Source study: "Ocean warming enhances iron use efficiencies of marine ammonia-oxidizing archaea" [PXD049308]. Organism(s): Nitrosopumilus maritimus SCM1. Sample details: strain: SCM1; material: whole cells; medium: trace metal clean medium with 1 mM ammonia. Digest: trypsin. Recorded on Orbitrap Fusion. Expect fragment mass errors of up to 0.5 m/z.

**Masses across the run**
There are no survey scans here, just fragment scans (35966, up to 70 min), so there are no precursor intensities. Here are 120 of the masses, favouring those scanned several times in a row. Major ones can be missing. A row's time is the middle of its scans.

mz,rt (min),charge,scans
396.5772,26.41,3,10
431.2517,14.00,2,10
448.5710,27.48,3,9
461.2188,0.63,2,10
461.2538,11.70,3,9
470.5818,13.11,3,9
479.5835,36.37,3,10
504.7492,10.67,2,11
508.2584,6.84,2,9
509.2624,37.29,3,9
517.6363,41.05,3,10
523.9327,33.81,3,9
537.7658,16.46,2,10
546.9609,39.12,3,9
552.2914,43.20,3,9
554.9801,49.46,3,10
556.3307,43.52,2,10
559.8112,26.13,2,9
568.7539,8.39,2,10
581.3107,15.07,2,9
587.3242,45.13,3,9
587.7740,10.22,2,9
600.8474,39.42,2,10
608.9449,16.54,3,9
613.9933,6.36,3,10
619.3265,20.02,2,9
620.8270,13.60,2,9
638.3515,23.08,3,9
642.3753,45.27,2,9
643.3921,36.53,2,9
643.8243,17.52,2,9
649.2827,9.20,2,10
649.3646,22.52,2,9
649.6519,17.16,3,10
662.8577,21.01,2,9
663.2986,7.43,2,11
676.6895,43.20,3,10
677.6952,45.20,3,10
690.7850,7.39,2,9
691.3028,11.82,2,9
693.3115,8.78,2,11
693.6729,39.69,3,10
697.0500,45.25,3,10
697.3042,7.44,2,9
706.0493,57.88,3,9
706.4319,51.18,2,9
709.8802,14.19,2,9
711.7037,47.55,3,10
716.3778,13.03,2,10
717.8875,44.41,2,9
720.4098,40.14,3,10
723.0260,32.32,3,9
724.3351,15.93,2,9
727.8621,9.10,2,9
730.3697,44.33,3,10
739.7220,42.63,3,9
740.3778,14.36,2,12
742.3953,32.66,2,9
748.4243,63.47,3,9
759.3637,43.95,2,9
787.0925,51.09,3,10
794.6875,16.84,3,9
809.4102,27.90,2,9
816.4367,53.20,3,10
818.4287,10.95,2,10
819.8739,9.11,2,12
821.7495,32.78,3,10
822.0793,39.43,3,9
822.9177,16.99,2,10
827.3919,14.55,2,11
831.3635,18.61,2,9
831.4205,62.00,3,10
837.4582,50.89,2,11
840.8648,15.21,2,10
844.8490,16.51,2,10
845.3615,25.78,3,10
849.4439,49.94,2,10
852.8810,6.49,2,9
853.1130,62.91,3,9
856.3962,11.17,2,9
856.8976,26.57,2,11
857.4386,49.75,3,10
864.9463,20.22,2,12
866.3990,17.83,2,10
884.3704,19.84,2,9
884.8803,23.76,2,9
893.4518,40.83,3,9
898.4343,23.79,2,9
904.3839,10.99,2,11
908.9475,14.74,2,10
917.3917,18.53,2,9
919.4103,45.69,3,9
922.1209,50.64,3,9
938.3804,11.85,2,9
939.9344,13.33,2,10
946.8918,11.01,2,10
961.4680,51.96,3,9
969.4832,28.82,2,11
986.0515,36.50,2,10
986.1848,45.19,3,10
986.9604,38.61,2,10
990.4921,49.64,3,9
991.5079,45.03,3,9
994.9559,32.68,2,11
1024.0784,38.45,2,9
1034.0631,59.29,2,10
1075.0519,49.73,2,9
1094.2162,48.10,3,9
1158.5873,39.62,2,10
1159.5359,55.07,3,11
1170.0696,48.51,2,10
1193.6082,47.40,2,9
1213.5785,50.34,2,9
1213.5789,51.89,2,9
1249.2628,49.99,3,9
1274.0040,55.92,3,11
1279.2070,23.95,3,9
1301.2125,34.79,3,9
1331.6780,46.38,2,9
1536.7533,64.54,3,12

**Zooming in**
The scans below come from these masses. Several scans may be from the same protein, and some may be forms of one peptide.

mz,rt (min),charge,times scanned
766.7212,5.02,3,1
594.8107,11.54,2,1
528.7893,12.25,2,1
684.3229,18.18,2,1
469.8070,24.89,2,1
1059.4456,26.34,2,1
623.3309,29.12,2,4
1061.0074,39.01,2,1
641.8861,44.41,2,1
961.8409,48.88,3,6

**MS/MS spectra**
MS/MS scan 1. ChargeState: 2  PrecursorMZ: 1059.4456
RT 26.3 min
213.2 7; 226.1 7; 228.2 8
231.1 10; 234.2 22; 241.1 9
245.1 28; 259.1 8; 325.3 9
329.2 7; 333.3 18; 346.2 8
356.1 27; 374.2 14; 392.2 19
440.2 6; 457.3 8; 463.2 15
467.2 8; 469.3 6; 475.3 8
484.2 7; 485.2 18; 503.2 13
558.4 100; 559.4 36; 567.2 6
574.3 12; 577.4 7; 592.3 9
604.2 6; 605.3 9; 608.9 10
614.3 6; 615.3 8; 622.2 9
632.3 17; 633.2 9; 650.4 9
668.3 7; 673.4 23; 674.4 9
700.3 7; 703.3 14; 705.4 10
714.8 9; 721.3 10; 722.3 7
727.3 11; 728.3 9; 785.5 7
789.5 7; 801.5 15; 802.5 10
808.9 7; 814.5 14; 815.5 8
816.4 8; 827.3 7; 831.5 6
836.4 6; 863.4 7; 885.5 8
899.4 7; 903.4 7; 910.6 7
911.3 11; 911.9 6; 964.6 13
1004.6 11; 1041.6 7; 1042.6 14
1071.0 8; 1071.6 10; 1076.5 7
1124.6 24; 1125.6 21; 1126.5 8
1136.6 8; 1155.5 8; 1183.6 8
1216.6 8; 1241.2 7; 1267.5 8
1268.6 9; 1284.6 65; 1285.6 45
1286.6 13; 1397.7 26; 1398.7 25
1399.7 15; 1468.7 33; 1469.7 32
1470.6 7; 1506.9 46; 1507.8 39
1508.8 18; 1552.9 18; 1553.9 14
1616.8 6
Annotated peaks:
| m/z | ion |
|---|---|
| 234.2 | y2 +SK |
| 333.3 | y3 +V |
| 558.4 | y5 +PQ |
| 673.4 | y6 +D |
| 801.5 | y7 +Q |
| 964.6 | y8 +Y |
| 1124.6 | y9 +C[+57.0215] |
| 1284.6 | y10 +C[+57.0215] |
| 1397.7 | y11 +L |
| 1468.7 | y12 +A |
| 259.1 | b2 +EE |
| 374.2 | b3 +D |
| 503.2 | b4 +E |
| 650.4 | b5 +F |
| 721.3 | b6 +A |
| 1267.5 | y10-17 |
| 241.1 | b2-18 |
| 356.1 | b3-18 |
| 485.2 | b4-18 |
| 632.3 | b5-18 |
| 703.3 | b6-18 |
| 816.4 | b7-18 |
| 231.1 | a2 |
| 346.2 | a3 |
| 475.3 | a4 |
| 622.2 | a5 |
| 559.4 | y5 13C |
| 633.2 | b5-18 13C |
| 674.4 | y6 13C |
| 802.5 | y7 13C |
| 1125.6 | y9 13C |
| 1285.6 | y10 13C |
| 1398.7 | y11 13C |
| 1469.7 | y12 13C |
Proposed peptides:
  EEDEFALC[+57.0215]C[+57.0215]YQDPQVSK (very high, 99%)
Protein: Uncharacterized protein (Nmar_0898, A9A283)

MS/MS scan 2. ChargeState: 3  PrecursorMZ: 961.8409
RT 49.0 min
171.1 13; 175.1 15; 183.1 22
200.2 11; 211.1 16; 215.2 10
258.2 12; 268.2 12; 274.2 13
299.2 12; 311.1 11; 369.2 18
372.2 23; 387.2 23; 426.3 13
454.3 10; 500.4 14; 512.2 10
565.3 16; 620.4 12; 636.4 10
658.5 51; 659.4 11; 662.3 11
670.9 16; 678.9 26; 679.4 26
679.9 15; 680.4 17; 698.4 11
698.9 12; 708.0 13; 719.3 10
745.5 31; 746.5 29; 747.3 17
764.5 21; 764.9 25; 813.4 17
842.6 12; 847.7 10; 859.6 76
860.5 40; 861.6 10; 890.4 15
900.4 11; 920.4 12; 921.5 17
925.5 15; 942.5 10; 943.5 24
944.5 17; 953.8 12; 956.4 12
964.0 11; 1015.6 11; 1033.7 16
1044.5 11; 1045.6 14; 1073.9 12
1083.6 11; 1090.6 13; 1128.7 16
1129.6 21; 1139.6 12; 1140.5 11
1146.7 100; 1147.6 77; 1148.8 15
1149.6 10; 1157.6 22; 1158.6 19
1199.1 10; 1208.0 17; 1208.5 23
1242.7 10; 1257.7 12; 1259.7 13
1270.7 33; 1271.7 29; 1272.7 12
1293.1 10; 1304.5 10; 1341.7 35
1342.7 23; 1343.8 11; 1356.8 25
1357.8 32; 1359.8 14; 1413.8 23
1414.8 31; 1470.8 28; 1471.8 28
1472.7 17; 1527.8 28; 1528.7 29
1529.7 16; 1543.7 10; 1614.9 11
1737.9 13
Annotated peaks:
| m/z | ion |
|---|---|
| 175.1 | y1 +R |
| 274.2 | y2 +V |
| 387.2 | y3 +L |
| 500.4 | y4 +I |
| 658.5 | y6 +GT |
| 745.5 | y7 +S |
| 859.6 | y8 +N |
| 1146.7 | y10 +WT |
| 1259.7 | y11 +L |
| 1356.8 | y12 +P |
| 678.9 | y12(2+) |
| 1413.8 | y13 +G |
| 1293.1 | y24(2+) |
| 171.1 | b2 +VA |
| 299.2 | b3 +Q |
| 719.3 | b7 |
| 1044.5 | b10 +SHT |
| 1157.6 | b11 +I |
| 1270.7 | b12 +L |
| 1341.7 | b13 +A |
| 1470.8 | b14 +E |
| 1527.8 | b15 +G |
| 764.9 | b15(2+) |
| 1737.9 | b17 +PL |
| 942.5 | y9-18 |
| 1128.7 | y10-18 |
| 454.3 | b5-17 |
| 1139.6 | b11-18 |
| 943.5 | b9 or y9-17 |
| 1129.6 | a11 or y10-17 |
| 659.4 | y6 13C |
| 860.5 | y8 13C |
| 1147.6 | y10 13C |
| 1158.6 | b11 13C |
| 1271.7 | b12 13C |
| 1342.7 | b13 13C |
| 1471.8 | b14 13C |
| 1528.7 | b15 13C |
Proposed peptides:
  VAQDGTFSHTILAEGPLWTNSGTILVR (very high, 99%)
Protein: PEFG-CTERM sorting domain-containing protein (Nmar_0342, A9A454)

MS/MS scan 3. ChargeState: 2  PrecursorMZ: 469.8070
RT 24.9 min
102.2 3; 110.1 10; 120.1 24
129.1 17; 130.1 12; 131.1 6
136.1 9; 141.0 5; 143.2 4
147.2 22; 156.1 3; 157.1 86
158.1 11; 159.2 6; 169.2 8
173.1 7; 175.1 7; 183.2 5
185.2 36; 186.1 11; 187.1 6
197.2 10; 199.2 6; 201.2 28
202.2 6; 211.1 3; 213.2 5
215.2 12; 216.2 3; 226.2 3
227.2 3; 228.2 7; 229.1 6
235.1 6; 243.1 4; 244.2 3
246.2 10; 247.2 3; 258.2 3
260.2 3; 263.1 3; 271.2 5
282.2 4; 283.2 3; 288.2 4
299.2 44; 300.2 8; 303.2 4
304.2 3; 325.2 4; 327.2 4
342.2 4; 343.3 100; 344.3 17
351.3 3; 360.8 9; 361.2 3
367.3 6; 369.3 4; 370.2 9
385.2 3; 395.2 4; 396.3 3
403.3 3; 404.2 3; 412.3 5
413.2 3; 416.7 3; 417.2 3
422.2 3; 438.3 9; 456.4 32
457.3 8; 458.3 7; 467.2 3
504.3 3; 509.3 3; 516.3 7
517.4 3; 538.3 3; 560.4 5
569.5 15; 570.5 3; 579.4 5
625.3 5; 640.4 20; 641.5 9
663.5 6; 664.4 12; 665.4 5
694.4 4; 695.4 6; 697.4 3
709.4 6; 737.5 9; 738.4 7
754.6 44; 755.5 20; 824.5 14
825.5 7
Annotated peaks:
| m/z | ion |
|---|---|
| 147.2 | y1 +K |
| 246.2 | y2 +V |
| 343.3 | y3 +P |
| 456.4 | y4 +I |
| 569.5 | y5 +I |
| 640.4 | y6 +A |
| 754.6 | y7 +N |
| 185.2 | b2 +AL |
| 299.2 | b3 +N |
| 370.2 | b4 +A |
| 129.1 | y1-18 |
| 325.2 | y3-18 |
| 737.5 | y7-17 |
| 282.2 | b3-17 |
| 579.4 | b6-17 |
| 157.1 | a2 |
| 457.3 | y4 13C |
| 570.5 | y5 13C |
| 641.5 | y6 13C |
| 755.5 | y7 13C |
Proposed peptides:
  ALNAIIPVK (very high, 99%)
Protein: Hydroxypyruvate reductase (Nmar_1111, A9A4M9)

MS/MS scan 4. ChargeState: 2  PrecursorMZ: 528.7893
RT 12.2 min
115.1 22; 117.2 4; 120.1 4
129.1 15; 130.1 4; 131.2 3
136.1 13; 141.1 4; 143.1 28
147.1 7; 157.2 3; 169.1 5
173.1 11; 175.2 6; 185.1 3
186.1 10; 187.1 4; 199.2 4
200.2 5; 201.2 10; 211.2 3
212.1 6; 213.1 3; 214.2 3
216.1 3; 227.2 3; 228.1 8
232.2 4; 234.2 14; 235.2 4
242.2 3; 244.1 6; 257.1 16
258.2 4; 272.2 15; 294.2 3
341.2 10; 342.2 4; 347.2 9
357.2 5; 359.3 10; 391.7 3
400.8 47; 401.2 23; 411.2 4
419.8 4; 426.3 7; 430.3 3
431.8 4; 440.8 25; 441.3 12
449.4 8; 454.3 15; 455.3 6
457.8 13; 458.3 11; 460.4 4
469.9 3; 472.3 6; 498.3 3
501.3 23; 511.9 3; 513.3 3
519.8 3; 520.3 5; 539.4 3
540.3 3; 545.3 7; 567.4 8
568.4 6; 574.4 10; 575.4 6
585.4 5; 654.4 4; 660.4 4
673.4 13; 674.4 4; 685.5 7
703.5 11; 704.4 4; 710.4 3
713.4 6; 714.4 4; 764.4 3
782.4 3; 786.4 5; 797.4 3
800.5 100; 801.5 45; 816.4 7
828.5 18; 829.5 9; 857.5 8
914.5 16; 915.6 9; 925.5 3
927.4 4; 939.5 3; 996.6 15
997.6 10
Annotated peaks:
| m/z | ion |
|---|---|
| 147.1 | y1 +K |
| 234.2 | y2 +S |
| 347.2 | y3 +I |
| 460.4 | y4 +I |
| 574.4 | y5 +N |
| 703.5 | y6 +E |
| 800.5 | y7 +P |
| 400.8 | y7(2+) |
| 914.5 | y8 +N |
| 457.8 | y8(2+) |
| 143.1 | b2 +AA |
| 257.1 | b3 +N |
| 710.4 | b7 |
| 129.1 | y1-18 |
| 216.1 | y2-18 |
| 685.5 | y6-18 |
| 782.4 | y7-18 |
| 115.1 | a2 |
| 704.4 | y6 13C |
| 801.5 | y7 13C |
| 915.6 | y8 13C |
Proposed peptides:
  AANPENIISK (very high, 99%)
Protein: Hydroxypyruvate reductase (Nmar_1111, A9A4M9)

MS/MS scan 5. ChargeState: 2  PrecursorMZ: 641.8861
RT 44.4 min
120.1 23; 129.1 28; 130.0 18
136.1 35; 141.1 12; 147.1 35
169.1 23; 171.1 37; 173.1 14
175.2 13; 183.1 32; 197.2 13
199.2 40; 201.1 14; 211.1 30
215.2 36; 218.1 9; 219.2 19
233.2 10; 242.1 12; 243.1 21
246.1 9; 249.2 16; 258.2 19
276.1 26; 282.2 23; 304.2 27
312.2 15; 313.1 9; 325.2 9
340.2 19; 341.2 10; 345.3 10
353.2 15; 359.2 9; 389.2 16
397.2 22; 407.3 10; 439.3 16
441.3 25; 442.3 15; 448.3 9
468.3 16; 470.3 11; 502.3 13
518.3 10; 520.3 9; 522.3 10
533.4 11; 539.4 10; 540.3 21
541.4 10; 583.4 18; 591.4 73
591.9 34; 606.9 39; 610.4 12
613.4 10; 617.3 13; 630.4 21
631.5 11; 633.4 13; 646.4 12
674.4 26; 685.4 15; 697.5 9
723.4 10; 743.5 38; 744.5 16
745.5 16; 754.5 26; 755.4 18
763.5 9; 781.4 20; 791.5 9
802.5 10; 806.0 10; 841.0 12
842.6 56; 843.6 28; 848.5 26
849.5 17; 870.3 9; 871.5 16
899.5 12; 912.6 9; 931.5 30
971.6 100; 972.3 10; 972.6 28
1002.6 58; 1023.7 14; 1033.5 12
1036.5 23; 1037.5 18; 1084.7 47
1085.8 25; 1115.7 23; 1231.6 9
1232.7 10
Annotated peaks:
| m/z | ion |
|---|---|
| 147.1 | y1 +K |
| 276.1 | y2 +E |
| 389.2 | y3 +L |
| 502.3 | y4 +I |
| 630.4 | y5 +Q |
| 743.5 | y6 +L |
| 842.6 | y7 +V |
| 971.6 | y8 +E |
| 1084.7 | y9 +I |
| 591.4 | y10(2+) +P |
| 199.2 | b2 +TP |
| 312.2 | b3 +I |
| 441.3 | b4 +E |
| 540.3 | b5 +V |
| 781.4 | b7 +LQ |
| 129.1 | y1-18 |
| 258.2 | y2-18 |
| 613.4 | y5-17 |
| 522.3 | b5-18 |
| 763.5 | b7-18 |
| 171.1 | a2 |
| 541.4 | b5 13C |
| 631.5 | y5 13C |
| 744.5 | y6 13C |
| 843.6 | y7 13C |
| 1085.8 | y9 13C |
Proposed peptides:
  TPIEVLQILEK (very high, 99%)
Protein: Hydroxypyruvate reductase (Nmar_1111, A9A4M9)

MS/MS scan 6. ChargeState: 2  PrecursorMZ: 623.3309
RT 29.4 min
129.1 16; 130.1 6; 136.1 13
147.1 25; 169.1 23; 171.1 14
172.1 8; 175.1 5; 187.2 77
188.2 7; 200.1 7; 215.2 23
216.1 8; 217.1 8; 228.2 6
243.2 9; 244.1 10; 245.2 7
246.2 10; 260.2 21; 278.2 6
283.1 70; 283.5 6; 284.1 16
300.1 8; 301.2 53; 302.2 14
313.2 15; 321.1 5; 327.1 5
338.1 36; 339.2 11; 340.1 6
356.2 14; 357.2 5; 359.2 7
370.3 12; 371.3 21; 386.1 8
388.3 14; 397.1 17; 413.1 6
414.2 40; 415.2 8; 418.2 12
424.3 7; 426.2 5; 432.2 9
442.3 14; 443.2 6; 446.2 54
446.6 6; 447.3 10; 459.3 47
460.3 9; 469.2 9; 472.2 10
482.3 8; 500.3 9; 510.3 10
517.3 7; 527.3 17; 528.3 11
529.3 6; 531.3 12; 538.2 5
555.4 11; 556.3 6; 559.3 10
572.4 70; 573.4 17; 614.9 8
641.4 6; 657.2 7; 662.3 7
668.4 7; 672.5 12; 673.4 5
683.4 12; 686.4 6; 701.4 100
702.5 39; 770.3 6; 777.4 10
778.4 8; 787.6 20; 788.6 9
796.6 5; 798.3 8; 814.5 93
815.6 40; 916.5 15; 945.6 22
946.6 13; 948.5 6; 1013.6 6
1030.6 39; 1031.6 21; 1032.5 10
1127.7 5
Annotated peaks:
| m/z | ion |
|---|---|
| 147.1 | y1 +K |
| 260.2 | y2 +I |
| 388.3 | y3 +Q |
| 459.3 | y4 +A |
| 572.4 | y5 +I |
| 701.4 | y6 +E |
| 814.5 | y7 +L |
| 945.6 | y8 +M |
| 187.2 | b2 +EG |
| 301.2 | b3 +N |
| 432.2 | b4 +M |
| 129.1 | y1-18 |
| 243.2 | y2-17 |
| 370.3 | y3-18 |
| 371.3 | y3-17 |
| 442.3 | y4-17 |
| 555.4 | y5-17 |
| 683.4 | y6-18 |
| 796.6 | y7-18 |
| 169.1 | b2-18 |
| 283.1 | b3-18 |
| 414.2 | b4-18 |
| 527.3 | b5-18 |
| 770.3 | b7-17 |
| 517.3 | a5 |
| 460.3 | y4 13C |
| 573.4 | y5 13C |
| 702.5 | y6 13C |
| 815.6 | y7 13C |
| 946.6 | y8 13C |
Proposed peptides:
  EGNMLEIAQIK (very high, 99%)
Protein: PEFG-CTERM sorting domain-containing protein (Nmar_0342, A9A454)

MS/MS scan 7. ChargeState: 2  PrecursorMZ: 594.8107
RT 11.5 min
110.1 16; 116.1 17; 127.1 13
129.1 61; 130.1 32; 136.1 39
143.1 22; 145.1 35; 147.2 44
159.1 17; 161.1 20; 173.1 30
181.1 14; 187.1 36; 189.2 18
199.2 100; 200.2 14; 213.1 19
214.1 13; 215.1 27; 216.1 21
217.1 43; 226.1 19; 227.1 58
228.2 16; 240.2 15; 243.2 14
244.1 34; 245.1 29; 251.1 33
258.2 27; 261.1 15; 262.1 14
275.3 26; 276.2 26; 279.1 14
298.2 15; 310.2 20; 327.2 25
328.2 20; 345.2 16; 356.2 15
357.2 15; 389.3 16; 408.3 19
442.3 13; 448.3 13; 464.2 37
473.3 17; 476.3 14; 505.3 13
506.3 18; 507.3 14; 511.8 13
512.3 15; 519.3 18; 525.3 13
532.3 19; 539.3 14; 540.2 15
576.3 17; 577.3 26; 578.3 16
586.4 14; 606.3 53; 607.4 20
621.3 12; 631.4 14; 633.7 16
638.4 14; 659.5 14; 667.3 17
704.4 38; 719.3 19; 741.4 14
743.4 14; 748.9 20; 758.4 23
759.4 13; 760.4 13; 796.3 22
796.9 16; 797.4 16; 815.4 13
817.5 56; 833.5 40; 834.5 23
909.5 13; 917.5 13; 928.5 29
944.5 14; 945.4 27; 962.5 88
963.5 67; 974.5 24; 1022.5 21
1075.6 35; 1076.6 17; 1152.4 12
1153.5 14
Annotated peaks:
| m/z | ion |
|---|---|
| 147.2 | y1 +K |
| 275.3 | y2 +Q |
| 519.3 | y4 +ED |
| 606.3 | y5 +S |
| 719.3 | y6 +I |
| 833.5 | y7 +N |
| 962.5 | y8 +E |
| 1075.6 | y9 +L |
| 227.1 | b2 +IL |
| 356.2 | b3 +E |
| 129.1 | y1-18 |
| 258.2 | y2-17 |
| 815.4 | y7-18 |
| 945.4 | y8-17 |
| 199.2 | a2 |
| 442.3 | a4 |
| 607.4 | y5 13C |
| 834.5 | y7 13C |
| 963.5 | y8 13C |
| 1076.6 | y9 13C |
Proposed peptides:
  ILENISEDQK (very high, 99%)
Protein: Hydroxypyruvate reductase (Nmar_1111, A9A4M9)

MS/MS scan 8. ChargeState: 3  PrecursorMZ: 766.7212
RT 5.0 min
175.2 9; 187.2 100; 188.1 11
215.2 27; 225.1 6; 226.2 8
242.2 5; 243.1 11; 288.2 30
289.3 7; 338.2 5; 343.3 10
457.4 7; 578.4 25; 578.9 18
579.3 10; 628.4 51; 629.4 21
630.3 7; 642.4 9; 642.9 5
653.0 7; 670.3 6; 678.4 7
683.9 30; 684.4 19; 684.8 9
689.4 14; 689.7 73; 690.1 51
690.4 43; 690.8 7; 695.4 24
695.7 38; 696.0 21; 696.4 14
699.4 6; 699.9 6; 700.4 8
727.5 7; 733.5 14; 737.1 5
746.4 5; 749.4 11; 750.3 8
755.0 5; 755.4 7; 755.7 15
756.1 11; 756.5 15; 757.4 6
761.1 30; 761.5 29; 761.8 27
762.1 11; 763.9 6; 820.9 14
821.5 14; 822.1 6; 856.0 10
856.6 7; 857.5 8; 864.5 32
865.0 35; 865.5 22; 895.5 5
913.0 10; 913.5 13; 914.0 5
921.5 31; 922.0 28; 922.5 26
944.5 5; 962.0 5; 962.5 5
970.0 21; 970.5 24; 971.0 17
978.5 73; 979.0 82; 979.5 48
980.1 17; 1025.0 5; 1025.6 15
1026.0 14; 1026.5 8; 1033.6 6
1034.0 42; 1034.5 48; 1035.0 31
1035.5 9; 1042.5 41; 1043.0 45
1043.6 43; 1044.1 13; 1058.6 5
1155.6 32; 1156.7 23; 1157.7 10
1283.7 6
Annotated peaks:
| m/z | ion |
|---|---|
| 175.2 | y1 +R |
| 288.2 | y2 +I |
| 628.4 | y5 +PNE |
| 756.5 | y6 +K |
| 857.5 | y7 +T |
| 944.5 | y8 +S |
| 1058.6 | y9 +N |
| 1155.6 | y10 +P |
| 578.4 | y10(2+) |
| 1283.7 | y11 +K |
| 642.4 | y11(2+) |
| 699.4 | y12(2+) +N |
| 763.9 | y13(2+) +E |
| 820.9 | y14(2+) +N |
| 864.5 | y15(2+) +S |
| 921.5 | y16(2+) +N |
| 978.5 | y17(2+) +N |
| 1042.5 | y18(2+) +Q |
| 695.7 | y18(3+) |
| 215.2 | b2 +TL |
| 343.3 | b3 +Q |
| 457.4 | b4 +N |
| 755.0 | y13-18(2+) |
| 1033.6 | y18-18(2+) |
| 187.2 | a2 |
| 761.1 | prec-18(3+) |
| 629.4 | y5 13C |
| 757.4 | y6 13C |
| 1156.7 | y10 13C |
Proposed peptides:
  TLQNNSNENKPNSTKPNEIR (very high, 99%)
Protein: DUF2127 domain-containing protein (Nmar_1016, A9A3I0)

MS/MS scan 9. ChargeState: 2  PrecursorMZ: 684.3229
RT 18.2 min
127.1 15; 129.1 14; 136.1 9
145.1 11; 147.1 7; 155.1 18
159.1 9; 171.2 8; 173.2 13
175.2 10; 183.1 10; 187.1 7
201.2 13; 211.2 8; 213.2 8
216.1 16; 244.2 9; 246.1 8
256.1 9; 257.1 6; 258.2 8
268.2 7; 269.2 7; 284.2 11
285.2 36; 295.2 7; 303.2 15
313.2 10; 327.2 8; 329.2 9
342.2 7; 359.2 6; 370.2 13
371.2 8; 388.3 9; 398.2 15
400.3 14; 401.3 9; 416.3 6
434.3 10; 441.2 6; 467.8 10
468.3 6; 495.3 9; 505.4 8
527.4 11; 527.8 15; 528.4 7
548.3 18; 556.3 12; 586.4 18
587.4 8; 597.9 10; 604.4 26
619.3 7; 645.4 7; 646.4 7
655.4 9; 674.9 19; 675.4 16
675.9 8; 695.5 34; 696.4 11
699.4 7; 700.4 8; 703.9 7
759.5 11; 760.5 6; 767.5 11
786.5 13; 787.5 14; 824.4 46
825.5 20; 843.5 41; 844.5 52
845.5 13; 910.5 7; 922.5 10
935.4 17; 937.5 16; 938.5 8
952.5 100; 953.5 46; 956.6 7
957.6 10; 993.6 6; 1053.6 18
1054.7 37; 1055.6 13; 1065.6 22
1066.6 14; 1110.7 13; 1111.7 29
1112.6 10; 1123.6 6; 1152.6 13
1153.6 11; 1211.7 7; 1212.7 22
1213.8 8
Annotated peaks:
| m/z | ion |
|---|---|
| 175.2 | y1 +R |
| 434.3 | y3 +C[+57.0215]V |
| 548.3 | y4 +N |
| 695.5 | y5 +F |
| 824.4 | y6 +E |
| 952.5 | y7 +Q |
| 1065.6 | y8 +I |
| 1152.6 | y9 +S |
| 145.1 | b2 +SG |
| 216.1 | b3 +A |
| 303.2 | b4 +S |
| 256.1 | y2-18 |
| 935.4 | y7-17 |
| 127.1 | b2-18 |
| 285.2 | b4-18 |
| 398.2 | b5-18 |
| 527.4 | b6-17 |
| 655.4 | b7-18 |
| 388.3 | a5 |
| 645.4 | a7 |
| 675.4 | prec-18(2+) |
| 696.4 | y5 13C |
| 825.5 | y6 13C |
| 953.5 | y7 13C |
| 1066.6 | y8 13C |
| 1153.6 | y9 13C |
Proposed peptides:
  SGASIQEFNC[+57.0215]VR (very high, 99%)
Protein: Hydroxypyruvate reductase (Nmar_1111, A9A4M9)

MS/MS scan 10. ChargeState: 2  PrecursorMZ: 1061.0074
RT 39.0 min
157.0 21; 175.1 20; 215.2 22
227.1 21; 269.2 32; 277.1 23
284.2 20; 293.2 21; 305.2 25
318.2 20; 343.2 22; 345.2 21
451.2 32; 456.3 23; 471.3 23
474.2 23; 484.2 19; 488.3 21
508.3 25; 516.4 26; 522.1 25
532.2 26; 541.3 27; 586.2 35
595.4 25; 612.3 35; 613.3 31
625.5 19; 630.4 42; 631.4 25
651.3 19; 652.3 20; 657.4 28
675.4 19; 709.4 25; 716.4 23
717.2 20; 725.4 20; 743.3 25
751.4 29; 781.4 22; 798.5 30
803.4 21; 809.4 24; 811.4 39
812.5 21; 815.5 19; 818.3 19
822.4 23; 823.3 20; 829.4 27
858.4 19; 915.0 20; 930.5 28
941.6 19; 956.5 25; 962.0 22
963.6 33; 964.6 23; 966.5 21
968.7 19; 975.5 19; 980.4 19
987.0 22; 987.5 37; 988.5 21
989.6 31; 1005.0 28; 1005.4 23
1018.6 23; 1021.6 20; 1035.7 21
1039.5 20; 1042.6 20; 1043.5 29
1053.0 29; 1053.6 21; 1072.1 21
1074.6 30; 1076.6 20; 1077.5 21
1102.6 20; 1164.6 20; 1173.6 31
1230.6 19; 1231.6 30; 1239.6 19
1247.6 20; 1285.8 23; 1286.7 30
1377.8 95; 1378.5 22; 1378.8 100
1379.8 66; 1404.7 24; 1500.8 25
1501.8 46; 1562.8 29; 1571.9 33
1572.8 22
Annotated peaks:
| m/z | ion |
|---|---|
| 345.2 | y3 +TPK |
| 508.3 | y4 +Y |
| 595.4 | y5 +S |
| 1285.8 | y11 |
| 1500.8 | y14 +GGT |
| 1571.9 | y15 +A |
| 451.2 | b4 |
| 725.4 | y6-17 |
| 532.2 | b5-18 |
| 1572.8 | y15 13C |
Proposed peptides:
  ASYEVAGGTIAETEFSYTPK (high, 90%)
Protein: PEFG-CTERM sorting domain-containing protein (Nmar_0342, A9A454)

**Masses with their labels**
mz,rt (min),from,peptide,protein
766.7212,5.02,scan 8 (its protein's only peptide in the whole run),TLQNNSNENKPNSTKPNEIR,DUF2127 domain-containing protein (A9A3I0) (rests on one peptide)
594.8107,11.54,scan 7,ILENISEDQK,Hydroxypyruvate reductase (A9A4M9)
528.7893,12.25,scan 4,AANPENIISK,Hydroxypyruvate reductase (A9A4M9)
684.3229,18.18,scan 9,SGASIQEFNC[+57.0215]VR,Hydroxypyruvate reductase (A9A4M9)
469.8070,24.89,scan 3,ALNAIIPVK,Hydroxypyruvate reductase (A9A4M9)
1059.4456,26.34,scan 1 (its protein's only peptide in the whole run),EEDEFALC[+57.0215]C[+57.0215]YQDPQVSK,Uncharacterized protein (A9A283) (rests on one peptide)
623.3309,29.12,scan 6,EGNMLEIAQIK,PEFG-CTERM sorting domain-containing protein (A9A454)
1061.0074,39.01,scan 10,ASYEVAGGTIAETEFSYTPK,PEFG-CTERM sorting domain-containing protein (A9A454)
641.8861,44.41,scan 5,TPIEVLQILEK,Hydroxypyruvate reductase (A9A4M9)
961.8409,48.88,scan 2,VAQDGTFSHTILAEGPLWTNSGTILVR,PEFG-CTERM sorting domain-containing protein (A9A454)

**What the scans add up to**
- Scans 2, 6 and 10: 3 peptides of PEFG-CTERM sorting domain-containing protein (Nmar_0342, A9A454). These scans cover residues 52-109 of its 263 residues.
- Scans 3, 4, 5, 7 and 9: 5 peptides of Hydroxypyruvate reductase (Nmar_1111, A9A4M9). These scans cover residues 28-37, 74-82, 168-179, 242-252 and 309-318 of its 425 residues.